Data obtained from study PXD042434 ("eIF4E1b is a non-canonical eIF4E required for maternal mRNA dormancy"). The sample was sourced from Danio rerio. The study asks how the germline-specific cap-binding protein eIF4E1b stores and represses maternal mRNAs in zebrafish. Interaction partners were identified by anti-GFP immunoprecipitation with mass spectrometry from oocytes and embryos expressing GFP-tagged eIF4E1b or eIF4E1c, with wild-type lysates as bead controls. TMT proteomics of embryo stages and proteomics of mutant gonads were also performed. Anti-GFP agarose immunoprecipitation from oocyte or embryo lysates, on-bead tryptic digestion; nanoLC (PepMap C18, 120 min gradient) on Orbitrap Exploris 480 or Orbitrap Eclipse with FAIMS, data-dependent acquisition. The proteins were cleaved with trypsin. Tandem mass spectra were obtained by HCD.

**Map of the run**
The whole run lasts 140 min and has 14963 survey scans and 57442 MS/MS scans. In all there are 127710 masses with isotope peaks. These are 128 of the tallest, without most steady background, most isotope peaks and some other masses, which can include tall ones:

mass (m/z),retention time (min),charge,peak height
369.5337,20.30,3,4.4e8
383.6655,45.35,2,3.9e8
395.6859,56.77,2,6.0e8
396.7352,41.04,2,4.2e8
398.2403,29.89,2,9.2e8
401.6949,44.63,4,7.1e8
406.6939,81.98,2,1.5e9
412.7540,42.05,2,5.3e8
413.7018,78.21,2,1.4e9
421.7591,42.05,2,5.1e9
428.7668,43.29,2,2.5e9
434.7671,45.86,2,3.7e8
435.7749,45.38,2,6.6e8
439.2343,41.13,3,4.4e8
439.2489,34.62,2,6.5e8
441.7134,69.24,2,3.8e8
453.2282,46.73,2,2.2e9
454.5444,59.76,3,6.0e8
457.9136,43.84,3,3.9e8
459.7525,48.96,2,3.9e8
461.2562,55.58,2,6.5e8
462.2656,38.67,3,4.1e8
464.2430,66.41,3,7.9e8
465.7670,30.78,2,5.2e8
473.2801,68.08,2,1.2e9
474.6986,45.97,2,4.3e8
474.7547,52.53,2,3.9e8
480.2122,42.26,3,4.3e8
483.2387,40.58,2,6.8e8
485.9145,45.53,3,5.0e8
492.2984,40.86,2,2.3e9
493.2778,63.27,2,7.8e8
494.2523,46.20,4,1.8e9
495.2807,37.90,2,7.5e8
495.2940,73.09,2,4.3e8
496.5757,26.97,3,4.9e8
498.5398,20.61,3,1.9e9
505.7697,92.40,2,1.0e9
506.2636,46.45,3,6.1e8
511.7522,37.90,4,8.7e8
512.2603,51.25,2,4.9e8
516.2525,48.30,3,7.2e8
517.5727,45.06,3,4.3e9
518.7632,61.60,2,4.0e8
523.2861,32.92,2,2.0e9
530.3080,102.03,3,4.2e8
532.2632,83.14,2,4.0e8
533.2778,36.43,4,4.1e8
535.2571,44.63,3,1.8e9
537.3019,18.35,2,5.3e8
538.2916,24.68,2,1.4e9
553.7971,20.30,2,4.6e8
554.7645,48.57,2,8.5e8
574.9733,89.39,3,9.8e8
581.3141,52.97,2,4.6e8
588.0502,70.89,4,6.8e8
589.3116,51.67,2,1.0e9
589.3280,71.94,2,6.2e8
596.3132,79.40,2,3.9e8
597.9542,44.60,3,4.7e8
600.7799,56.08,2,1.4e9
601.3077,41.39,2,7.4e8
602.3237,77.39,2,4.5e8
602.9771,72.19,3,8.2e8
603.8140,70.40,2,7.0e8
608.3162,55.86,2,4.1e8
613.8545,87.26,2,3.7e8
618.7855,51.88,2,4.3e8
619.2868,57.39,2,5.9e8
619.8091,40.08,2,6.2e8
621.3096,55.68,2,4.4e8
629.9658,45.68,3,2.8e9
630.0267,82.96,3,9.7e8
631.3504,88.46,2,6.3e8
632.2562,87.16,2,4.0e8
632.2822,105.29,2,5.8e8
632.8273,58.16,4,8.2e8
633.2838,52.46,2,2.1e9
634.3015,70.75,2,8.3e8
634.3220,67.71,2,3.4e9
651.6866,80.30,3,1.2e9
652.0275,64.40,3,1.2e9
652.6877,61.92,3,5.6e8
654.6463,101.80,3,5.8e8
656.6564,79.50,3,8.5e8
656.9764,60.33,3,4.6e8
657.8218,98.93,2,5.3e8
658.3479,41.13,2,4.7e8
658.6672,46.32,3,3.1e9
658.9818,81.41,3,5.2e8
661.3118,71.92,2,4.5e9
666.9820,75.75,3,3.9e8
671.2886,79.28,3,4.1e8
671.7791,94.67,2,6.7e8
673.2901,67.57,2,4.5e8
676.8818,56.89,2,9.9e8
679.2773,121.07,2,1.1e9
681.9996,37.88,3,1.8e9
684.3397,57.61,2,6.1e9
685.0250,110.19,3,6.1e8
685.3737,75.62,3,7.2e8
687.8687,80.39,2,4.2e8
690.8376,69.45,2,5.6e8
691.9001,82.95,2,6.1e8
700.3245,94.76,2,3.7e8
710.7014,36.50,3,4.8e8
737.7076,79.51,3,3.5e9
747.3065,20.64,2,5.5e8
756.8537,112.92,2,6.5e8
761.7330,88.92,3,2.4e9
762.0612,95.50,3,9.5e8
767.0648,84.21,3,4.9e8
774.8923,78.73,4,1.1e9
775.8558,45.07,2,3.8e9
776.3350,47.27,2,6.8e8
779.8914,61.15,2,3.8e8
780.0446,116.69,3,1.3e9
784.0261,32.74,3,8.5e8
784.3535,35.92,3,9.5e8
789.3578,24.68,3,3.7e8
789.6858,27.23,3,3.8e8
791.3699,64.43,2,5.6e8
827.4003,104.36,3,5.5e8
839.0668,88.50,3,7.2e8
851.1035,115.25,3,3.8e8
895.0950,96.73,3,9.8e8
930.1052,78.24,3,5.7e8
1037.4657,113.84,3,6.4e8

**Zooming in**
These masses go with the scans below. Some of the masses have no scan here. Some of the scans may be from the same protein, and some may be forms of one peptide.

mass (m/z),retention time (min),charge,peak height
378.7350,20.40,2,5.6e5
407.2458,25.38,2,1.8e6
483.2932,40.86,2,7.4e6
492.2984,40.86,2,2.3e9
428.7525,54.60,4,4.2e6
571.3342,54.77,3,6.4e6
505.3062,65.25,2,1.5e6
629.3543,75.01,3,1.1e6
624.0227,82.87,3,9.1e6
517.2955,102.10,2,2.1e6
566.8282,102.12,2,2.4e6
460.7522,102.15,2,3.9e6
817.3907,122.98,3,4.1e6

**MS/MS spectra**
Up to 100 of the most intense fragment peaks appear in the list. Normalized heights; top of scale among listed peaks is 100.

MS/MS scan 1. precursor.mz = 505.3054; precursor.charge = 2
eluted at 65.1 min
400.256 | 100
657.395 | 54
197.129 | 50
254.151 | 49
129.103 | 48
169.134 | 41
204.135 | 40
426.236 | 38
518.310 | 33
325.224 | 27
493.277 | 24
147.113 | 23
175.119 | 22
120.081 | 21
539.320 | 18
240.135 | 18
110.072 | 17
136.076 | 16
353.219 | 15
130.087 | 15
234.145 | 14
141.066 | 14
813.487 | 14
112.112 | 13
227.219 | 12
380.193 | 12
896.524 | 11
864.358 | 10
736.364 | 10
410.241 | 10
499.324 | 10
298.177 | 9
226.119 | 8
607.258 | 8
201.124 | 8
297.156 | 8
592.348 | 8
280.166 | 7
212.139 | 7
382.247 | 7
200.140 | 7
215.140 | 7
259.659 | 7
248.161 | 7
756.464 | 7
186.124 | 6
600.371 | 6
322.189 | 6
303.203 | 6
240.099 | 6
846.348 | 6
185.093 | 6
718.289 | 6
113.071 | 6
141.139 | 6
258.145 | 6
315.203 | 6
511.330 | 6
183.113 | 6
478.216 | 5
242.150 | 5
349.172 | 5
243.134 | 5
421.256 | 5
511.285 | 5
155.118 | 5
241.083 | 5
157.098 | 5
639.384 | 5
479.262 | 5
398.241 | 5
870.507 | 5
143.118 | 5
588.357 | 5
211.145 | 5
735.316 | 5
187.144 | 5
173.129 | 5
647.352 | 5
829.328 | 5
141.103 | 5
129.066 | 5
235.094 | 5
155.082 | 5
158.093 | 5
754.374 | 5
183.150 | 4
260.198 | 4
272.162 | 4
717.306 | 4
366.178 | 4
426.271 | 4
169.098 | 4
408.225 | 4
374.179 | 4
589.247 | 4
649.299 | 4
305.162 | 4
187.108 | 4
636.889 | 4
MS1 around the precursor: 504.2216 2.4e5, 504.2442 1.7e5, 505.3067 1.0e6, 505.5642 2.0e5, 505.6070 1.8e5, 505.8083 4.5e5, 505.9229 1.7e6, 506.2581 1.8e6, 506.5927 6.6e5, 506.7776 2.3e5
Ions assigned: 400.26: y4 | 657.40: y7 | 197.13: b2 | 254.15: b3 | 129.10: y1-18 | 169.13: a2 | 204.14: y2 | 325.22: a4 | 493.28: b6-18 | 147.11: y1 | 240.14: int. VGT-18 | 353.22: b4 | 130.09: y1-17 | 813.49: y9 | 112.11: a1 | 410.24: b5 | 499.32: y5 | 298.18: int. TVP | 201.12: int. TV | 592.35: b7-18 | 280.17: int. TVP-18 | 382.25: y4-18 | 756.46: y8 | 186.12: y2-18 | 600.37: y6 | 303.20: y3 | 258.15: int. VGT | 183.11: int. TV-18 | 511.29: b6 | 157.10: int. GV | 639.38: y7-18 | 398.24: y9-18^2+ | 870.51: y10 | 173.13: int. TV-28 | 187.11: y2-17
Candidate: (+26)-IGGVGTVPVGK
Estimated probability: 0.90

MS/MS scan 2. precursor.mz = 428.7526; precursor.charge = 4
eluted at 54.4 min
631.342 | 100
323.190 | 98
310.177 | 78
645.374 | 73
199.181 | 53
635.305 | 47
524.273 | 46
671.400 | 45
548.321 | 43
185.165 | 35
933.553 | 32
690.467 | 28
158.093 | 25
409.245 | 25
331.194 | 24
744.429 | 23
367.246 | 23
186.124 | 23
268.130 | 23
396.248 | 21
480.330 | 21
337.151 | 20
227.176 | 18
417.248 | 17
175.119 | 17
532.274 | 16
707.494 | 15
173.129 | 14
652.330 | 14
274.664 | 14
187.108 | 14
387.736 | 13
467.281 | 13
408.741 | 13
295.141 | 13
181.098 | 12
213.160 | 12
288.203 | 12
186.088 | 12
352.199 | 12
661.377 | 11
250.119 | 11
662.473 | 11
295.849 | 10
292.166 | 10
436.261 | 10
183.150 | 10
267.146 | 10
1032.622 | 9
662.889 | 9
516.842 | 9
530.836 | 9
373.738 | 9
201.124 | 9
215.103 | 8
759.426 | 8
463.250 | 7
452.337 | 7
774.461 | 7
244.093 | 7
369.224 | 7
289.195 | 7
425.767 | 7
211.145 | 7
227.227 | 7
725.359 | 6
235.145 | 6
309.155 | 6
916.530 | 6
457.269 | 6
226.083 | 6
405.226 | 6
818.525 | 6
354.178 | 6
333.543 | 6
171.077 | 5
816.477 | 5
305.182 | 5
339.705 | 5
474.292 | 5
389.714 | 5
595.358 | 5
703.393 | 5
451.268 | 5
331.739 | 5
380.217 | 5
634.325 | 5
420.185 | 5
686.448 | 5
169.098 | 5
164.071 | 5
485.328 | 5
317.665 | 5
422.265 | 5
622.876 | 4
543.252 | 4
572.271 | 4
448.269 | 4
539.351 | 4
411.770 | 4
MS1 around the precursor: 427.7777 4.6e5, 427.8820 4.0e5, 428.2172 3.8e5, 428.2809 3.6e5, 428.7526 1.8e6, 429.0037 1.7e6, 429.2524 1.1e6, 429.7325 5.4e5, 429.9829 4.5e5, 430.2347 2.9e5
Ions assigned: 310.18: y2 | 635.31: y5-17 | 524.27: y4 | 671.40: y11^2+ | 690.47: int. PLRLPL | 158.09: a2 | 409.25: y3 | 367.25: int. PLR | 480.33: int. PLRL | 652.33: y5 | 186.09: b2 | 292.17: y2-18 | 662.89: y11-17^2+ | 530.84: b10^2+ | 369.22: b7^2+ | 425.77: b8^2+ | 226.08: b3-17 | 354.18: b4-17 | 474.29: b9^2+ | 634.33: y5-18 | 317.67: y5-18^2+ | 622.88: y10^2+
Candidate: NAGKPLRLPLQDVYK
Estimated probability: 0.99

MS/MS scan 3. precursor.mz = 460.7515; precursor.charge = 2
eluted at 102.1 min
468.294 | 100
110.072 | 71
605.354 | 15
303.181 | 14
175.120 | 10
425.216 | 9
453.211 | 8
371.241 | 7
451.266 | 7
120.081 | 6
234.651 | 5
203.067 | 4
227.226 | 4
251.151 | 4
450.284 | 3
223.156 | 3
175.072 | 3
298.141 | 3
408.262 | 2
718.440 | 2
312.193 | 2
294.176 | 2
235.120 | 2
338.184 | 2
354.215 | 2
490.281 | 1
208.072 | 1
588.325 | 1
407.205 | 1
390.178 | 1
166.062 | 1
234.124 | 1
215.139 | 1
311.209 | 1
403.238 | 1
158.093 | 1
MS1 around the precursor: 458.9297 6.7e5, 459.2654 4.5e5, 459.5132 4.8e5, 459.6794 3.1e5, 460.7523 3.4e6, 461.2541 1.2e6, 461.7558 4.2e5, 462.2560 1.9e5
Ions assigned: 468.29: y4 | 110.07: imm. H | 605.35: y5 | 303.18: y5^2+ | 175.12: y1 | 425.22: a4 | 453.21: b4 | 371.24: y3 | 451.27: y4-17 | 234.65: y4^2+ | 203.07: b2 | 251.15: int. LH | 450.28: y4-18 | 223.16: int. LH-28 | 175.07: a2 | 298.14: b3-18 | 718.44: y6 | 235.12: int. HP | 338.18: int. SLH | 354.22: y3-17 | 588.33: y5-17 | 403.24: y7^2+ | 158.09: y1-17
Candidate: DSLHPPVR
Estimated probability: 0.99

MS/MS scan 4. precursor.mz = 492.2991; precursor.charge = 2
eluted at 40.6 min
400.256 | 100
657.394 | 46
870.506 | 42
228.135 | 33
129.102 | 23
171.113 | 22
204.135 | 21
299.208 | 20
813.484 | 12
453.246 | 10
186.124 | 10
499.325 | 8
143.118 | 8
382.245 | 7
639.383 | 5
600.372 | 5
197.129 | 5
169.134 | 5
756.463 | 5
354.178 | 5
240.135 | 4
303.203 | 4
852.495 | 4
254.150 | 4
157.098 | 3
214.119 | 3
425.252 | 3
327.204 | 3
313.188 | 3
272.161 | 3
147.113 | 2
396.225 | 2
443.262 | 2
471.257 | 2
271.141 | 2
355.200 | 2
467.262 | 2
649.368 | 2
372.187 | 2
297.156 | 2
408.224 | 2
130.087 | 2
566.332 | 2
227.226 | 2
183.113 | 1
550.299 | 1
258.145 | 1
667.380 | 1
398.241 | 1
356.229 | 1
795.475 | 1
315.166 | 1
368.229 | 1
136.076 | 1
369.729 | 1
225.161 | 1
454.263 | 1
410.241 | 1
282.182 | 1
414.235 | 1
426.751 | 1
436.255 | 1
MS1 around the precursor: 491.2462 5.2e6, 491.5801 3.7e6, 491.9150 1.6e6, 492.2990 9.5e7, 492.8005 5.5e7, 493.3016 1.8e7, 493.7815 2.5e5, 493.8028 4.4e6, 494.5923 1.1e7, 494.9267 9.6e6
Against scan 1, the neutral mass is about 26.01 Da lighter. The peaks in common include that scan's y3, y4, y5, y6, y7, y8, y9 and y10. Shifted by that mass: that scan's b2 to 171.11, b3 to 228.14, b4 to 327.20.
Ions assigned: 400.26: y4 | 657.39: y7 | 870.51: y10 | 228.14: b3 | 129.10: y1-18 | 171.11: b2 | 204.14: y2 | 299.21: a4 | 813.48: y9 | 186.12: y2-18 | 499.33: y5 | 143.12: a2 | 382.25: y4-18 | 639.38: y7-18 | 600.37: y6 | 197.13: int. VP | 169.13: int. VP-28 | 756.46: y8 | 240.14: int. VGT-18 | 303.20: y3 | 852.50: y10-18 | 254.15: int. PVG | 157.10: int. GV | 214.12: int. GGV | 327.20: b4 | 147.11: y1 | 271.14: int. GGVG | 355.20: int. GTVP | 467.26: b6-18 | 130.09: y1-17 | 566.33: b7-18 | 258.15: int. VGT | 398.24: y9-18^2+ | 795.48: y9-18 | 315.17: int. GVGT | 369.73: y8-18^2+ | 426.75: y10-18^2+
Candidate: IGGVGTVPVGK
Estimated probability: 0.99

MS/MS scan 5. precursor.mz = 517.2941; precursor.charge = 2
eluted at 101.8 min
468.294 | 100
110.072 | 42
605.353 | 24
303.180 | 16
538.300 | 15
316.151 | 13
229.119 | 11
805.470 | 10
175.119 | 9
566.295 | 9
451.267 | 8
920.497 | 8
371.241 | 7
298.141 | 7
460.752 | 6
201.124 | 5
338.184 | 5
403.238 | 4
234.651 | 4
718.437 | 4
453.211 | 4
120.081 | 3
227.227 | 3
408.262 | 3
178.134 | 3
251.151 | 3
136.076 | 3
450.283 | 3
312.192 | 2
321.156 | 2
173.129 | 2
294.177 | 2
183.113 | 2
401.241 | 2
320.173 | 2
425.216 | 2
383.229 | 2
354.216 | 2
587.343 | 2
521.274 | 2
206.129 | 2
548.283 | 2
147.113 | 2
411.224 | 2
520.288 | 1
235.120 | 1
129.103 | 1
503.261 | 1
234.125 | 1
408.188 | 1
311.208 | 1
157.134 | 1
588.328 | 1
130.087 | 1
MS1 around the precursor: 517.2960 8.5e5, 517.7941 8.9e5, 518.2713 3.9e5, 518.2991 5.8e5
Compared with scan 3, the neutral mass is about 113.09 Da heavier. Shared peaks include scan 3's y1, y3, y4, y4^2+, y5, y5^2+, y6 and y7^2+. Moved by the same mass: scan 3's b2 to 316.15 (b3 here), b4 to 566.30 (b5 here).
Ions assigned: 468.29: y4 | 110.07: imm. H | 605.35: y5 | 303.18: y5^2+ | 538.30: a5 | 316.15: b3 | 229.12: b2 | 805.47: y7 | 175.12: y1 | 566.30: b5 | 451.27: y4-17 | 920.50: y8 | 371.24: y3 | 298.14: b3-18 | 460.75: y8^2+ | 201.12: a2 | 338.18: int. SLH | 403.24: y7^2+ | 234.65: y4^2+ | 718.44: y6 | 453.21: int. DSLH | 251.15: int. LH | 450.28: y4-18 | 320.17: int. SLH-18 | 354.22: y3-17 | 548.28: b5-18 | 411.22: b4-18 | 235.12: int. HP | 588.33: y5-17
Candidate: LDSLHPPVR
Estimated probability: 0.99

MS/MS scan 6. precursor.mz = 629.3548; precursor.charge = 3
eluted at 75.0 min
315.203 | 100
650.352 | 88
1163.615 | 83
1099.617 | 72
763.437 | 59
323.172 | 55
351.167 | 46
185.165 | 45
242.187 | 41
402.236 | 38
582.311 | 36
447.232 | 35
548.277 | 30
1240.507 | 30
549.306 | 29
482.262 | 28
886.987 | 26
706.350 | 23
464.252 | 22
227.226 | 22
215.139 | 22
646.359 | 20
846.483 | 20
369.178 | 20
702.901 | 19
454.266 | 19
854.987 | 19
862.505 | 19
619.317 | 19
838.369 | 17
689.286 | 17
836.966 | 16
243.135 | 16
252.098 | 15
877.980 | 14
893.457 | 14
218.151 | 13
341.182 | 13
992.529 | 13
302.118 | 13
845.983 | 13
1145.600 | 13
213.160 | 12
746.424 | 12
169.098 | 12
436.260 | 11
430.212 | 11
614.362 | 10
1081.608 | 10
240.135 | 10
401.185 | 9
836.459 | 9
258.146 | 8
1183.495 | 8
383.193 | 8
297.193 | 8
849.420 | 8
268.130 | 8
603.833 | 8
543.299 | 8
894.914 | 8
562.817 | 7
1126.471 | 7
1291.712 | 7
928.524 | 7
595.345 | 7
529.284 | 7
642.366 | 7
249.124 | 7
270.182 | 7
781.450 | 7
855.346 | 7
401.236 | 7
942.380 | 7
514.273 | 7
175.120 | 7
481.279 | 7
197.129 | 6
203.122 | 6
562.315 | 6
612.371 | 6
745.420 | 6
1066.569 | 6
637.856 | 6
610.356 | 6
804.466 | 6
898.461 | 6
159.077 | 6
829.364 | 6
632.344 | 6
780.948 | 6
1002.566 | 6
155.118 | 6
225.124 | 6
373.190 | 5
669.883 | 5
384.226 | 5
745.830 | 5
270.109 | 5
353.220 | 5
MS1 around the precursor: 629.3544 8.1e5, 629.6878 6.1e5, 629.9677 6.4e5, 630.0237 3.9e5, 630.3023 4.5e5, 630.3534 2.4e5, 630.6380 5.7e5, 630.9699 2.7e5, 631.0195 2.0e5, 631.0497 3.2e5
Ions assigned: 315.20: y3 | 650.35: y6 | 1163.62: y11 | 1099.62: y11-64 | 763.44: y7 | 185.17: int. VL-28 | 242.19: int. LK | 402.24: y4 | 582.31: y11^2+ | 549.31: y5 | 482.26: b5 | 886.99: y17^2+ | 464.25: b5-18 | 215.14: a2 | 646.36: y12^2+ | 369.18: int. ET(-h2o)GV | 702.90: y13^2+ | 454.27: a5 | 854.99: y17-64^2+ | 862.51: y8 | 243.14: b2 | 252.10: int. ET(-h2o)G-18 | 877.98: y17-18^2+ | 218.15: y2 | 302.12: int. PGM(ox) | 1145.60: y11-18 | 213.16: int. VL | 169.10: int. PA | 430.21: int. KPGM(ox) | 614.36: y12-64^2+ | 240.14: int. T(-h2o)GV | 401.19: int. PGM(ox)V | 383.19: b4 | 297.19: y3-18 | 562.82: b11^2+ 13C | 1291.71: y12 | 595.35: b6 | 249.12: int. TF | 270.18: int. GVL | 781.45: y15^2+ 13C | 514.27: int. PGM(ox)VL | 562.32: b11^2+ | 745.42: y7-18 | 1066.57: y10 | 632.34: y6-18 | 780.95: y15^2+ | 1002.57: y10-64 | 225.12: b2-18 | 384.23: y4-18 | 270.11: int. ET(-h2o)G | 353.22: b7-18^2+
Candidate: IET(-h2o)GVLKPGM(ox)VLTFSPAK
Estimated probability: 0.75
Runners-up: IET(-h2o)GVLKP(ox)GMVLTFSPAK (confidence 0.05); IE(-h2o)TGVLKPGM(ox)VLTFSPAK (confidence 0.05)

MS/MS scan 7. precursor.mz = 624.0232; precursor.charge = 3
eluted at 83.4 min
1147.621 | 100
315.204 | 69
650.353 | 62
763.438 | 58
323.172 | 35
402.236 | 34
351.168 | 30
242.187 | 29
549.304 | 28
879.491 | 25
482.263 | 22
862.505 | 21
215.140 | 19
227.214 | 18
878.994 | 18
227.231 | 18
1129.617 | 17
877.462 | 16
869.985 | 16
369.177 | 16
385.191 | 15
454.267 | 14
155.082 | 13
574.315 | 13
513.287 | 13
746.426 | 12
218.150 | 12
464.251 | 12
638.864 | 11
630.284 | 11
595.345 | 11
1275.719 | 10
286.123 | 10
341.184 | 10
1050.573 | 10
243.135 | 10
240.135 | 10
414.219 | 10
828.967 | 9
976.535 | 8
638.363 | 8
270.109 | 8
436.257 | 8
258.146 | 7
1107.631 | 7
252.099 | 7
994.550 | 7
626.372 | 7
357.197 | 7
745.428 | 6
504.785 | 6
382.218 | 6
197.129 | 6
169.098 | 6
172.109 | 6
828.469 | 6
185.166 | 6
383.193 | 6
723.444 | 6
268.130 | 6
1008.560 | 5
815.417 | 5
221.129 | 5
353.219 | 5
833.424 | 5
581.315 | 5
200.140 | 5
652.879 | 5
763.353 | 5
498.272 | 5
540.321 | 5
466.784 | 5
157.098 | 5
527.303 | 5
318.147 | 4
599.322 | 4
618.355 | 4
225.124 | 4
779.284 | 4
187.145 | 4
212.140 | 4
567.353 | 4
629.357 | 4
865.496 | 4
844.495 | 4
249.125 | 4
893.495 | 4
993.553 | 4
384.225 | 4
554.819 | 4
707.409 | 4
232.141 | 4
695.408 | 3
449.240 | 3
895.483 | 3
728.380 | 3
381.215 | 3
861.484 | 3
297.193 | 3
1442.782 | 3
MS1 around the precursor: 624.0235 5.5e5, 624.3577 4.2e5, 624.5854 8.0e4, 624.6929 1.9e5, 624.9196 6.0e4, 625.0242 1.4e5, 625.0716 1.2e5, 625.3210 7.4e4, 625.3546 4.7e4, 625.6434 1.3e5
Ions assigned: 1147.62: y11 | 315.20: y3 | 650.35: y6 | 763.44: y7 | 402.24: y4 | 242.19: int. LK | 549.30: y5 | 879.49: y17^2+ 13C | 482.26: b5 | 862.51: y8 | 215.14: a2 | 878.99: y17^2+ | 1129.62: y11-18 | 869.99: y17-18^2+ | 369.18: int. ET(-h2o)GV | 385.19: int. PGMV | 454.27: a5 | 155.08: int. PG | 574.32: y11^2+ | 218.15: y2 | 464.25: b5-18 | 638.86: y12^2+ 13C | 595.35: b6 | 1275.72: y12 | 286.12: int. PGM | 1050.57: y10 | 243.14: b2 | 240.14: int. T(-h2o)GV | 414.22: int. KPGM | 638.36: y12^2+ | 270.11: int. ET(-h2o)G | 1107.63: b11 | 252.10: int. ET(-h2o)G-18 | 745.43: y7-18 | 504.79: b10^2+ | 382.22: y7^2+ | 169.10: int. PA | 383.19: b4 | 723.44: b7 | 1008.56: b10 | 221.13: int. TF-28 | 353.22: b7-18^2+ | 200.14: y2-18 | 157.10: int. GV | 599.32: int. PGMVLT | 618.36: precursor-17^3+ | 225.12: b2-18 | 567.35: a6 | 629.36: y12-18^2+ | 844.50: y8-18 | 249.13: int. TF | 993.55: y9 | 384.23: y4-18 | 449.24: int. LTFS | 297.19: y3-18
Candidate: IET(-h2o)GVLKPGMVLTFSPAK
Estimated probability: 0.70
Runners-up: IE(-h2o)TGVLKPGMVLTFSPAK (confidence 0.20)

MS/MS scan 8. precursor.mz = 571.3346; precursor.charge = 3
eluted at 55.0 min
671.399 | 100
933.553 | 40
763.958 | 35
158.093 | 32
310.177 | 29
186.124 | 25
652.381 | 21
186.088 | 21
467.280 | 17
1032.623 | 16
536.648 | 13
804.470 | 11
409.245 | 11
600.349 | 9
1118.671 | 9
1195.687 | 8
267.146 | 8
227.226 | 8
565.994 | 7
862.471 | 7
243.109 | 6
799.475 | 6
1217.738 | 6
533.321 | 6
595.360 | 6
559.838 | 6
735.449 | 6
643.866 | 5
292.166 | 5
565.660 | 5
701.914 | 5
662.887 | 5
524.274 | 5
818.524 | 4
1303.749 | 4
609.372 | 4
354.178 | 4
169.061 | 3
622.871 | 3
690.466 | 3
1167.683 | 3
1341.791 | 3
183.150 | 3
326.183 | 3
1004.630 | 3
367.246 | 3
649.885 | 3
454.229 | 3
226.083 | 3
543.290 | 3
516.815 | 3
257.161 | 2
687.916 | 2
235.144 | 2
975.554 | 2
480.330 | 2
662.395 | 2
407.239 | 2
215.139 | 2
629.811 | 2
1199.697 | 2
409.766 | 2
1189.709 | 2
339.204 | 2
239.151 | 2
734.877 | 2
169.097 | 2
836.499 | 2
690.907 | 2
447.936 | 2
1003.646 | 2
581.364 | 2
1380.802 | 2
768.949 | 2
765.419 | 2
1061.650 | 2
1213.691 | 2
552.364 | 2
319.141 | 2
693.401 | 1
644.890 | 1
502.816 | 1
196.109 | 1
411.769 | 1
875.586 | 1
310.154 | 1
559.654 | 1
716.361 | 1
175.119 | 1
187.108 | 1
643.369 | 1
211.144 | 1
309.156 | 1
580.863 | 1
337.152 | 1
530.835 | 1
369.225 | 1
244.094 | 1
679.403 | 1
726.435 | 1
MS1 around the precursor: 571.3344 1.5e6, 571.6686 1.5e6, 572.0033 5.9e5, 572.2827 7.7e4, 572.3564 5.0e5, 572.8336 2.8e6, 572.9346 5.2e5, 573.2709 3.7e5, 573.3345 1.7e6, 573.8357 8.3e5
The same neutral mass as scan 2, in a different charge state. The peaks in common include scan 2's b2, b7^2+, b10^2+, y2, y3, y4, y10^2+ and y11^2+.
Ions assigned: 671.40: y11^2+ | 763.96: y13^2+ | 158.09: a2 | 310.18: y2 | 186.12: int. GK | 652.38: b12^2+ | 186.09: b2 | 409.25: y3 | 565.99: precursor-17^3+ 13C | 862.47: y7 | 243.11: b3 | 799.48: y14^2+ | 533.32: y14^3+ | 735.45: y12^2+ | 643.87: b12-17^2+ | 292.17: y2-18 | 565.66: precursor-17^3+ | 701.91: b13^2+ | 662.89: y11-17^2+ | 524.27: y4 | 1303.75: b12 | 354.18: b4-17 | 169.06: b2-17 | 622.87: y10^2+ | 690.47: int. PLRLPL | 1341.79: y11 | 183.15: int. PL-28 | 367.25: int. PLR | 454.23: int. PLQD | 226.08: b3-17 | 257.16: int. AGK | 975.55: y8 | 480.33: int. PLRL | 662.40: y11-18^2+ | 339.20: int. PLQ | 765.42: y6 | 693.40: b13-17^2+ | 716.36: int. PLQDVY | 643.37: b12-18^2+ | 211.14: int. PL | 530.84: b10^2+ | 369.23: b7^2+ | 244.09: int. QD
Candidate: NAGKPLRLPLQDVYK
Estimated probability: 0.99

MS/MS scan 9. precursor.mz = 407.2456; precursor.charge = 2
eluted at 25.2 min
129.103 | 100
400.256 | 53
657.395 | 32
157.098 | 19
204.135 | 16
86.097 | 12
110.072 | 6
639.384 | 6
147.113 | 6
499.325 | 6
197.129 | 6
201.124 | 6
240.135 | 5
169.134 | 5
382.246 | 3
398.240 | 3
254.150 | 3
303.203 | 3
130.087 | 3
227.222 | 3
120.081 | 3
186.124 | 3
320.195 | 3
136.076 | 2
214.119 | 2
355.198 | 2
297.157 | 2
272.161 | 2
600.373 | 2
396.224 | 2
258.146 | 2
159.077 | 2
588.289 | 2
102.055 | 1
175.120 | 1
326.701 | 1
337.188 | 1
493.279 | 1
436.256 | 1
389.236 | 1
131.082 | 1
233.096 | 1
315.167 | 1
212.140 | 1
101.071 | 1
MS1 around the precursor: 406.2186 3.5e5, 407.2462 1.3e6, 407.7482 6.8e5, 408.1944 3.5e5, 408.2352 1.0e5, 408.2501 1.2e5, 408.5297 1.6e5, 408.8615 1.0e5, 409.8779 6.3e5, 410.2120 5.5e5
Relative to scan 4, this peptide measures about 170.11 Da lighter. Shared peaks include scan 4's y1, y2, y3, y4, y5, y6 and y7. Moved by the same mass: scan 4's b4 to 157.10 (b2 here).
Ions assigned: 129.10: a2 | 400.26: y4 | 657.40: y7 | 157.10: b2 | 204.14: y2 | 639.38: y7-18 | 147.11: y1 | 499.33: y5 | 197.13: int. VP | 201.12: int. TV | 240.14: int. VGT-18 | 169.13: int. VP-28 | 382.25: y4-18 | 398.24: precursor-18^2+ | 254.15: int. PVG | 303.20: y3 | 130.09: y1-17 | 186.12: a3 | 320.20: y7-18^2+ | 214.12: b3 | 355.20: int. GTVP | 297.16: b4-18 | 600.37: y6 | 396.22: b5-18 | 258.15: int. VGT | 159.08: int. GT | 493.28: b6-18 | 131.08: int. GT-28 | 315.17: b4
Candidate: GVGTVPVGK
Estimated probability: 0.99

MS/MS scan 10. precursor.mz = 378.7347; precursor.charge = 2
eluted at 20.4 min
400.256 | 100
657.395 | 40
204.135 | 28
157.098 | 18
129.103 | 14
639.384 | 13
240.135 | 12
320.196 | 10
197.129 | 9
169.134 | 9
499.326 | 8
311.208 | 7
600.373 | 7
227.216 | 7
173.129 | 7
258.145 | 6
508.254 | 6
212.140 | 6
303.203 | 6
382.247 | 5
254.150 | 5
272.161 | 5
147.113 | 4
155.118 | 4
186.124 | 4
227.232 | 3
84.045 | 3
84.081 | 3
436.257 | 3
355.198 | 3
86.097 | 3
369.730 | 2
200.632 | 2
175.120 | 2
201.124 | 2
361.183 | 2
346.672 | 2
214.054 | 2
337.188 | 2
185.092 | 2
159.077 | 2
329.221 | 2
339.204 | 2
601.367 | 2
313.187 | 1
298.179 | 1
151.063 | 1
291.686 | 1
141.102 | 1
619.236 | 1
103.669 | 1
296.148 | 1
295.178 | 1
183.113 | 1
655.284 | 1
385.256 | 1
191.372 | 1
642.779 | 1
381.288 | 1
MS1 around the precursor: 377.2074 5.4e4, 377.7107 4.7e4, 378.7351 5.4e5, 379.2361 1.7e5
Against scan 9, the neutral mass is about 57.02 Da lighter. The peaks in common include scan 9's y1, y2, y3, y4, y5, y6 and y7. Shifted by that mass: that scan's b3 to 157.10 (b2 here), b4 to 258.15 (b3 here).
Ions assigned: 400.26: y4 | 657.40: y7 | 204.14: y2 | 157.10: b2 | 129.10: a2 | 639.38: y7-18 | 240.14: b3-18 | 320.20: y7-18^2+ | 197.13: int. VP | 169.13: int. VP-28 | 499.33: y5 | 600.37: y6 | 173.13: int. TV-28 | 258.15: b3 | 303.20: y3 | 382.25: y4-18 | 254.15: int. PVG | 147.11: y1 | 186.12: y2-18 | 84.08: imm. K-17 | 436.26: b5-18 | 355.20: int. GTVP | 369.73: precursor-18^2+ | 200.63: y4^2+ | 201.12: int. TV | 159.08: int. GT | 339.20: b4-18 | 298.18: int. TVP | 291.69: y6-18^2+ | 183.11: int. TV-18
Candidate: VGTVPVGK
Estimated probability: 0.99

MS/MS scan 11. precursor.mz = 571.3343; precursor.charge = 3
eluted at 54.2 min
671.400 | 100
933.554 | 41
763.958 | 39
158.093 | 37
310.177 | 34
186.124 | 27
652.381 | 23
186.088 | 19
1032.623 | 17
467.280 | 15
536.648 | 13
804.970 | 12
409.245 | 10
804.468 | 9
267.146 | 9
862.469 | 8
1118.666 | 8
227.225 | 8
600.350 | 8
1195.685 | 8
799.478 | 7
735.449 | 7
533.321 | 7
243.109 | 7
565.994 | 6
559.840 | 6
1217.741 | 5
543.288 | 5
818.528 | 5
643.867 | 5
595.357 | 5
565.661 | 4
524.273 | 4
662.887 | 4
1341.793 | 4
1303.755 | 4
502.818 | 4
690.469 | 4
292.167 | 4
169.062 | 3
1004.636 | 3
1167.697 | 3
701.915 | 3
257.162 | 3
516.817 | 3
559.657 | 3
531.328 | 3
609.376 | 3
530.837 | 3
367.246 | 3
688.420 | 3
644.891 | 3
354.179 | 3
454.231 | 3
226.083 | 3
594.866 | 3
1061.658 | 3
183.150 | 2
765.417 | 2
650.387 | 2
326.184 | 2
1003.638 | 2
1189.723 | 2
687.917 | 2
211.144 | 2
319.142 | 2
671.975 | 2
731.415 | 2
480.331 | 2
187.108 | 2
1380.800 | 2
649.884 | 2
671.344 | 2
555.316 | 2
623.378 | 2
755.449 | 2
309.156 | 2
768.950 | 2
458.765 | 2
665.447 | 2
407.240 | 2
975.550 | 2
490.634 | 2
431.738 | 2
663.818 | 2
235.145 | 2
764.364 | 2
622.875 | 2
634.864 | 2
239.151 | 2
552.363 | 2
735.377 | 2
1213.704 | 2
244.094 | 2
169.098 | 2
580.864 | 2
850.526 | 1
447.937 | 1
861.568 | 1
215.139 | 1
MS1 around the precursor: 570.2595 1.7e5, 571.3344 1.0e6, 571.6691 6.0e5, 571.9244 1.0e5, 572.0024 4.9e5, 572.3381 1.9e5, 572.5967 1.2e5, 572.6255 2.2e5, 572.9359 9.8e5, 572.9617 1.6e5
Same neutral mass as scan 2, in a different charge state and at about the same time. The peaks in common include that scan's b2, b10^2+, y2, y3, y4, y10^2+ and y11^2+.
Ions assigned: 671.40: y11^2+ | 763.96: y13^2+ | 158.09: a2 | 310.18: y2 | 186.12: int. GK | 652.38: b12^2+ | 186.09: b2 | 409.25: y3 | 862.47: y7 | 799.48: y14^2+ | 735.45: y12^2+ | 533.32: y14^3+ | 243.11: b3 | 565.99: precursor-17^3+ 13C | 643.87: b12-17^2+ | 565.66: precursor-17^3+ | 524.27: y4 | 662.89: y11-17^2+ | 1341.79: y11 | 1303.76: b12 | 690.47: int. PLRLPL | 292.17: y2-18 | 169.06: b2-17 | 701.92: b13^2+ | 257.16: int. AGK | 530.84: b10^2+ | 367.25: int. PLR | 354.18: b4-17 | 454.23: int. PLQD | 226.08: b3-17 | 594.87: b11^2+ | 183.15: int. PL-28 | 765.42: y6 | 211.14: int. PL | 480.33: int. PLRL | 623.38: y10^2+ 13C | 755.45: y13-17^2+ | 975.55: y8 | 490.63: y12^3+ | 431.74: y7^2+ | 622.88: y10^2+ | 244.09: int. QD | 850.53: b8
Candidate: NAGKPLRLPLQDVYK
Estimated probability: 0.99

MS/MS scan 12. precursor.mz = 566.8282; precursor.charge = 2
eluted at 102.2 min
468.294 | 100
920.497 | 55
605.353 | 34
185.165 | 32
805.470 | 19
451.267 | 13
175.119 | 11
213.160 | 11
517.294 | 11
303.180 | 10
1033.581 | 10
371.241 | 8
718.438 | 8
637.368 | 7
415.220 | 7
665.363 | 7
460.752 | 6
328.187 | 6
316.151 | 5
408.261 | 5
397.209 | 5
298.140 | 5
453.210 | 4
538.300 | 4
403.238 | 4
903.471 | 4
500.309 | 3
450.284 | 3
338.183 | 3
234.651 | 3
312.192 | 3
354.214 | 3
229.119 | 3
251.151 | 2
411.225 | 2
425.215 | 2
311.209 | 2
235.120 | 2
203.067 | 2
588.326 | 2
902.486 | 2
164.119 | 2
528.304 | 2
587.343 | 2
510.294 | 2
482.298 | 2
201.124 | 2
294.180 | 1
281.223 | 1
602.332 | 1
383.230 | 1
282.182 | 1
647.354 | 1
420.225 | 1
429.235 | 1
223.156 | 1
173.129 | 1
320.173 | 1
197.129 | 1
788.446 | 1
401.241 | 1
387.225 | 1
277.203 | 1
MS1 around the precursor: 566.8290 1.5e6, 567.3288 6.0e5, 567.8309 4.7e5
Relative to scan 5, the neutral mass is about 99.07 Da heavier. The two peak together, so the shorter may have broken off the longer in the ion source. The peaks in common include that scan's y4, y5, y5^2+, y6, y7, y7^2+, y8 and y8^2+. Moved by the same mass: that scan's b2 to 328.19 (b3 here), b3 to 415.22 (b4 here), b5 to 665.36 (b6 here).
Ions assigned: 468.29: y4 | 920.50: y8 | 605.35: y5 | 185.17: a2 | 805.47: y7 | 451.27: y4-17 | 175.12: y1 | 213.16: b2 | 517.29: y9^2+ | 303.18: y5^2+ | 1033.58: y9 | 371.24: y3 | 718.44: y6 | 637.37: a6 | 415.22: b4 | 665.36: b6 | 460.75: y8^2+ | 328.19: b3 | 316.15: int. LDS | 397.21: b4-18 | 298.14: int. LDS-18 | 453.21: int. DSLH | 403.24: y7^2+ | 903.47: y8-17 | 500.31: a5 | 450.28: y4-18 | 338.18: int. SLH | 354.21: y3-17 | 229.12: int. LD | 251.15: int. LH | 235.12: int. HP | 203.07: int. DS | 588.33: y5-17 | 902.49: y8-18 | 528.30: b5 | 510.29: b5-18 | 201.12: int. SL | 294.18: int. PPV | 647.35: b6-18 | 429.24: int. LDSL | 223.16: int. LH-28 | 173.13: int. SL-28 | 320.17: int. SLH-18 | 197.13: int. PV | 788.45: y7-17 | 387.23: a4
Candidate: VLDSLHPPVR
Estimated probability: 0.99

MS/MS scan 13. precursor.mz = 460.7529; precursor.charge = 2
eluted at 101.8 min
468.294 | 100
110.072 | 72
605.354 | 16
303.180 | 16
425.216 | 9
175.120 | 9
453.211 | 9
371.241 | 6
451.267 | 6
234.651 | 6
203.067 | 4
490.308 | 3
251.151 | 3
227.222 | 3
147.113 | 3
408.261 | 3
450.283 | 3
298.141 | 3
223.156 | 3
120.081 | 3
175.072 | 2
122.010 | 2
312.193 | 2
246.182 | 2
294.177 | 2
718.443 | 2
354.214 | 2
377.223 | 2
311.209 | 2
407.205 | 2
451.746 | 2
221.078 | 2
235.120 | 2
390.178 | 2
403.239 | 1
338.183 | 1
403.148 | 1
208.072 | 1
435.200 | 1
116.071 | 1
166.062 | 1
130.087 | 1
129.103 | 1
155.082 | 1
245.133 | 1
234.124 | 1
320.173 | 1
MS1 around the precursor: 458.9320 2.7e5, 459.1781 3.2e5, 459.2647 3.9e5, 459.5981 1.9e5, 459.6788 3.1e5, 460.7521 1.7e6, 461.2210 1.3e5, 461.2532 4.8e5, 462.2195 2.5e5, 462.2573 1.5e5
The same precursor as scan 3 and at about the same time. Shared peaks include that scan's y1, y3, y4, y4^2+, y5, y5^2+, y6 and y7^2+.
Ions assigned: 468.29: y4 | 110.07: imm. H | 605.35: y5 | 303.18: y5^2+ | 425.22: a4 | 175.12: y1 | 453.21: b4 | 371.24: y3 | 451.27: y4-17 | 234.65: y4^2+ | 203.07: b2 | 251.15: int. LH | 450.28: y4-18 | 298.14: b3-18 | 223.16: int. LH-28 | 175.07: a2 | 718.44: y6 | 354.21: y3-17 | 451.75: precursor-18^2+ | 235.12: int. HP | 403.24: y7^2+ | 338.18: int. SLH | 435.20: b4-18 | 320.17: int. SLH-18
Candidate: DSLHPPVR
Estimated probability: 0.99

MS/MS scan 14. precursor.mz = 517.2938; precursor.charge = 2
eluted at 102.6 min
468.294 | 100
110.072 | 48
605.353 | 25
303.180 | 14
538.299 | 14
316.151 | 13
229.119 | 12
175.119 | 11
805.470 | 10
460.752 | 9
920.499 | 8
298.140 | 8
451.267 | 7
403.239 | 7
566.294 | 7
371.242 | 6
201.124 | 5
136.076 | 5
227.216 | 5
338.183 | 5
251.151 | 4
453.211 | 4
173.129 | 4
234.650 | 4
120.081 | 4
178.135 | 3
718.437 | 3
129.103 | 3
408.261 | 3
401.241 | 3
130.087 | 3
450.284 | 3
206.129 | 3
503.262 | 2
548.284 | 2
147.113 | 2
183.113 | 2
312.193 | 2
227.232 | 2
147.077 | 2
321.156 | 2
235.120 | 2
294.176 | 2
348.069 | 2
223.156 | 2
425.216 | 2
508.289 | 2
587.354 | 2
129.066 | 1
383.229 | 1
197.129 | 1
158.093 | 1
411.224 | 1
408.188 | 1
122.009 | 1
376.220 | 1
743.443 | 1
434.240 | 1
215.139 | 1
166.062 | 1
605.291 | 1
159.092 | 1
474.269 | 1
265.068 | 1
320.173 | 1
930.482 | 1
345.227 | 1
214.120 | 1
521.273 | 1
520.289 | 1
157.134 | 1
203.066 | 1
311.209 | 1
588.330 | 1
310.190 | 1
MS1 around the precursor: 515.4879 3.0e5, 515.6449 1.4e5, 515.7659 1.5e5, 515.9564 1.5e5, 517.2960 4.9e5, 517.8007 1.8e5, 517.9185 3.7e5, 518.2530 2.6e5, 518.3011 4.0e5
Same precursor as scan 5. Shared peaks include scan 5's y4^2+, y5, y5^2+, y6, y7, y7^2+, y8 and y8^2+.
Ions assigned: 468.29: y4 | 110.07: imm. H | 605.35: y5 | 303.18: y5^2+ | 538.30: a5 | 316.15: b3 | 229.12: b2 | 175.12: y1 | 805.47: y7 | 460.75: y8^2+ | 920.50: y8 | 298.14: b3-18 | 451.27: y4-17 | 403.24: y7^2+ | 566.29: b5 | 371.24: y3 | 201.12: a2 | 338.18: int. SLH | 251.15: int. LH | 453.21: int. DSLH | 234.65: y4^2+ | 718.44: y6 | 450.28: y4-18 | 548.28: b5-18 | 235.12: int. HP | 223.16: int. LH-28 | 508.29: precursor-18^2+ | 197.13: int. PV | 158.09: y1-17 | 411.22: b4-18 | 320.17: int. SLH-18 | 203.07: int. DS | 588.33: y5-17
Candidate: LDSLHPPVR
Estimated probability: 0.99

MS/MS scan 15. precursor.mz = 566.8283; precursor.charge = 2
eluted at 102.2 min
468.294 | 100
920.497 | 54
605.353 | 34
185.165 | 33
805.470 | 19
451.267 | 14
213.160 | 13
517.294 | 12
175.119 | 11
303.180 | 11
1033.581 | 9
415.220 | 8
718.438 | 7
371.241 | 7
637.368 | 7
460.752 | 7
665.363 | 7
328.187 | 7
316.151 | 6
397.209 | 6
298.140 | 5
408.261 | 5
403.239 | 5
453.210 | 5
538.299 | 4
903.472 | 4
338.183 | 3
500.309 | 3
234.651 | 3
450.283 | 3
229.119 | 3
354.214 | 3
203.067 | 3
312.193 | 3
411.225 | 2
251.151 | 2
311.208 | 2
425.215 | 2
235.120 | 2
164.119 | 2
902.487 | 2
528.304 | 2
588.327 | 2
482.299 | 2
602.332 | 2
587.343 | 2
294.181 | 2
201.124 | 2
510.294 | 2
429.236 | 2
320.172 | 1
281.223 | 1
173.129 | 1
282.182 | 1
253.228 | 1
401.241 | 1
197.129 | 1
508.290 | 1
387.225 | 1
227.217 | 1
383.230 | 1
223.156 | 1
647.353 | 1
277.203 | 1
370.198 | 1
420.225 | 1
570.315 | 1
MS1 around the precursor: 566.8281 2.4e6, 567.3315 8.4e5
Same precursor as scan 12 and at about the same time. The peaks in common include scan 12's y5^2+, y6, y7, y7^2+, y8, y8^2+, y9 and y9^2+.
Ions assigned: 468.29: y4 | 920.50: y8 | 605.35: y5 | 185.17: a2 | 805.47: y7 | 451.27: y4-17 | 213.16: b2 | 517.29: y9^2+ | 175.12: y1 | 303.18: y5^2+ | 1033.58: y9 | 415.22: b4 | 718.44: y6 | 371.24: y3 | 637.37: a6 | 460.75: y8^2+ | 665.36: b6 | 328.19: b3 | 316.15: int. LDS | 397.21: b4-18 | 298.14: int. LDS-18 | 403.24: y7^2+ | 453.21: int. DSLH | 903.47: y8-17 | 338.18: int. SLH | 500.31: a5 | 450.28: y4-18 | 229.12: int. LD | 354.21: y3-17 | 203.07: int. DS | 251.15: int. LH | 235.12: int. HP | 902.49: y8-18 | 528.30: b5 | 588.33: y5-17 | 294.18: int. PPV | 201.12: int. SL | 510.29: b5-18 | 429.24: int. LDSL | 320.17: int. SLH-18 | 173.13: int. SL-28 | 197.13: int. PV | 508.29: y9-18^2+ | 387.23: a4 | 223.16: int. LH-28 | 647.35: b6-18
Candidate: VLDSLHPPVR
Estimated probability: 0.99

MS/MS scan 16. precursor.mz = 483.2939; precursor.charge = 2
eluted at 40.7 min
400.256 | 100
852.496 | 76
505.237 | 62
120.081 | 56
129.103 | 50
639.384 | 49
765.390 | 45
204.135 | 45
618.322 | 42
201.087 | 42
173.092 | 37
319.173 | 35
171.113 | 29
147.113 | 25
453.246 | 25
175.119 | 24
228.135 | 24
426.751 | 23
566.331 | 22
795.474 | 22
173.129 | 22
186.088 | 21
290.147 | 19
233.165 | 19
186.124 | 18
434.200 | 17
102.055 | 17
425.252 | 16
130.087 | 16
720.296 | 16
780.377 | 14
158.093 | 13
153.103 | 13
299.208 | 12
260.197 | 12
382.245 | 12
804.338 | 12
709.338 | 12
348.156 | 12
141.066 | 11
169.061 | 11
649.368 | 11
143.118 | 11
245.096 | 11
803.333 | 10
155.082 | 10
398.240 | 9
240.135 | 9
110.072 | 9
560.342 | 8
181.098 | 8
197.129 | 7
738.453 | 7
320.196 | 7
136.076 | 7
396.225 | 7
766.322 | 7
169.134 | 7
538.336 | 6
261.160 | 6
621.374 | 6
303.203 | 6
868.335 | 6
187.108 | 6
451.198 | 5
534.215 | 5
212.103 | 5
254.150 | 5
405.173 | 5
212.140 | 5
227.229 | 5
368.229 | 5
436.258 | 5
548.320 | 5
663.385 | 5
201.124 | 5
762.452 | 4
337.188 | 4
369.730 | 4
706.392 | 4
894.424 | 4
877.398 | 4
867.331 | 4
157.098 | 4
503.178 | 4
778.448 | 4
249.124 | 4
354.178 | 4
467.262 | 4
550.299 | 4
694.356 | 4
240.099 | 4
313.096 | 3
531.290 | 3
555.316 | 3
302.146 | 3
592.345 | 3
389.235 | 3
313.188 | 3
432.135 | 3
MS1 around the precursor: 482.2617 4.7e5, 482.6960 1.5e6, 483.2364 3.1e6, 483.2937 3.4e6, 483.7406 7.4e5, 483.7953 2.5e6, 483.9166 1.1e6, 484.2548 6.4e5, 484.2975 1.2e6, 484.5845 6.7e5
Relative to scan 4, the neutral mass is about 18.01 Da lighter. Recurring here: that scan's b2, b3, y1, y2, y3 and y4. Moved by the same mass: that scan's y7 to 639.38, y8 to 738.45, y9 to 795.47, y10 to 852.50.
Ions assigned: 400.26: y4 | 852.50: y10 | 129.10: y1-18 | 639.38: y7 | 204.14: y2 | 171.11: b2 | 147.11: y1 | 228.14: b3 | 426.75: y10^2+ | 566.33: b7 | 795.47: y9 | 186.12: y2-18 | 130.09: y1-17 | 153.10: b2-18 | 382.25: y4-18 | 143.12: a2 | 398.24: y9^2+ | 240.14: int. VGT(-h2o) | 738.45: y8 | 320.20: y7^2+ | 538.34: a7 | 621.37: y7-18 | 303.20: y3 | 187.11: y2-17 | 254.15: int. PVG | 548.32: b7-18 | 663.39: b8 | 762.45: b9 | 337.19: int. GT(-h2o)VP | 369.73: y8^2+ | 778.45: y9-17 | 467.26: b6 | 389.24: y9-18^2+
Candidate: IGGVGT(-h2o)VPVGK
Estimated probability: 0.85

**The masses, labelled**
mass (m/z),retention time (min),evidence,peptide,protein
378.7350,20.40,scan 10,VGTVPVGK,eef1a1l3
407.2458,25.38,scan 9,GVGTVPVGK,eef1a1l3
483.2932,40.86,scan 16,IGGVGT(-h2o)VPVGK,eef1a1l3
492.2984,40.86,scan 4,IGGVGTVPVGK,eef1a1l3
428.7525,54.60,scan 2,NAGKPLRLPLQDVYK,eef1a1l3
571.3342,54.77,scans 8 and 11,NAGKPLRLPLQDVYK,eef1a1l3
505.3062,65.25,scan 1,(+26)-IGGVGTVPVGK,eef1a1l3
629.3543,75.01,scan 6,IET(-h2o)GVLKPGM(ox)VLTFSPAK (site uncertain),eef1a1l3
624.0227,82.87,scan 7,IET(-h2o)GVLKPGMVLTFSPAK (site uncertain),eef1a1l3
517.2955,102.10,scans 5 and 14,LDSLHPPVR,eef1a1l3
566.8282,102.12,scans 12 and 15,VLDSLHPPVR,eef1a1l3
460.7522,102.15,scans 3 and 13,DSLHPPVR,eef1a1l3
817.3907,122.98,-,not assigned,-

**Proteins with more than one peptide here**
- Scans 1, 2, 3, 4, 5, 6, 7, 8, 9, 10, 11, 12, 13, 14, 15 and 16: 8 peptides of Elongation factor 1-alpha (eef1a1l3, Q7ZWA1). These scans cover residues 256-309 of its 483 residues.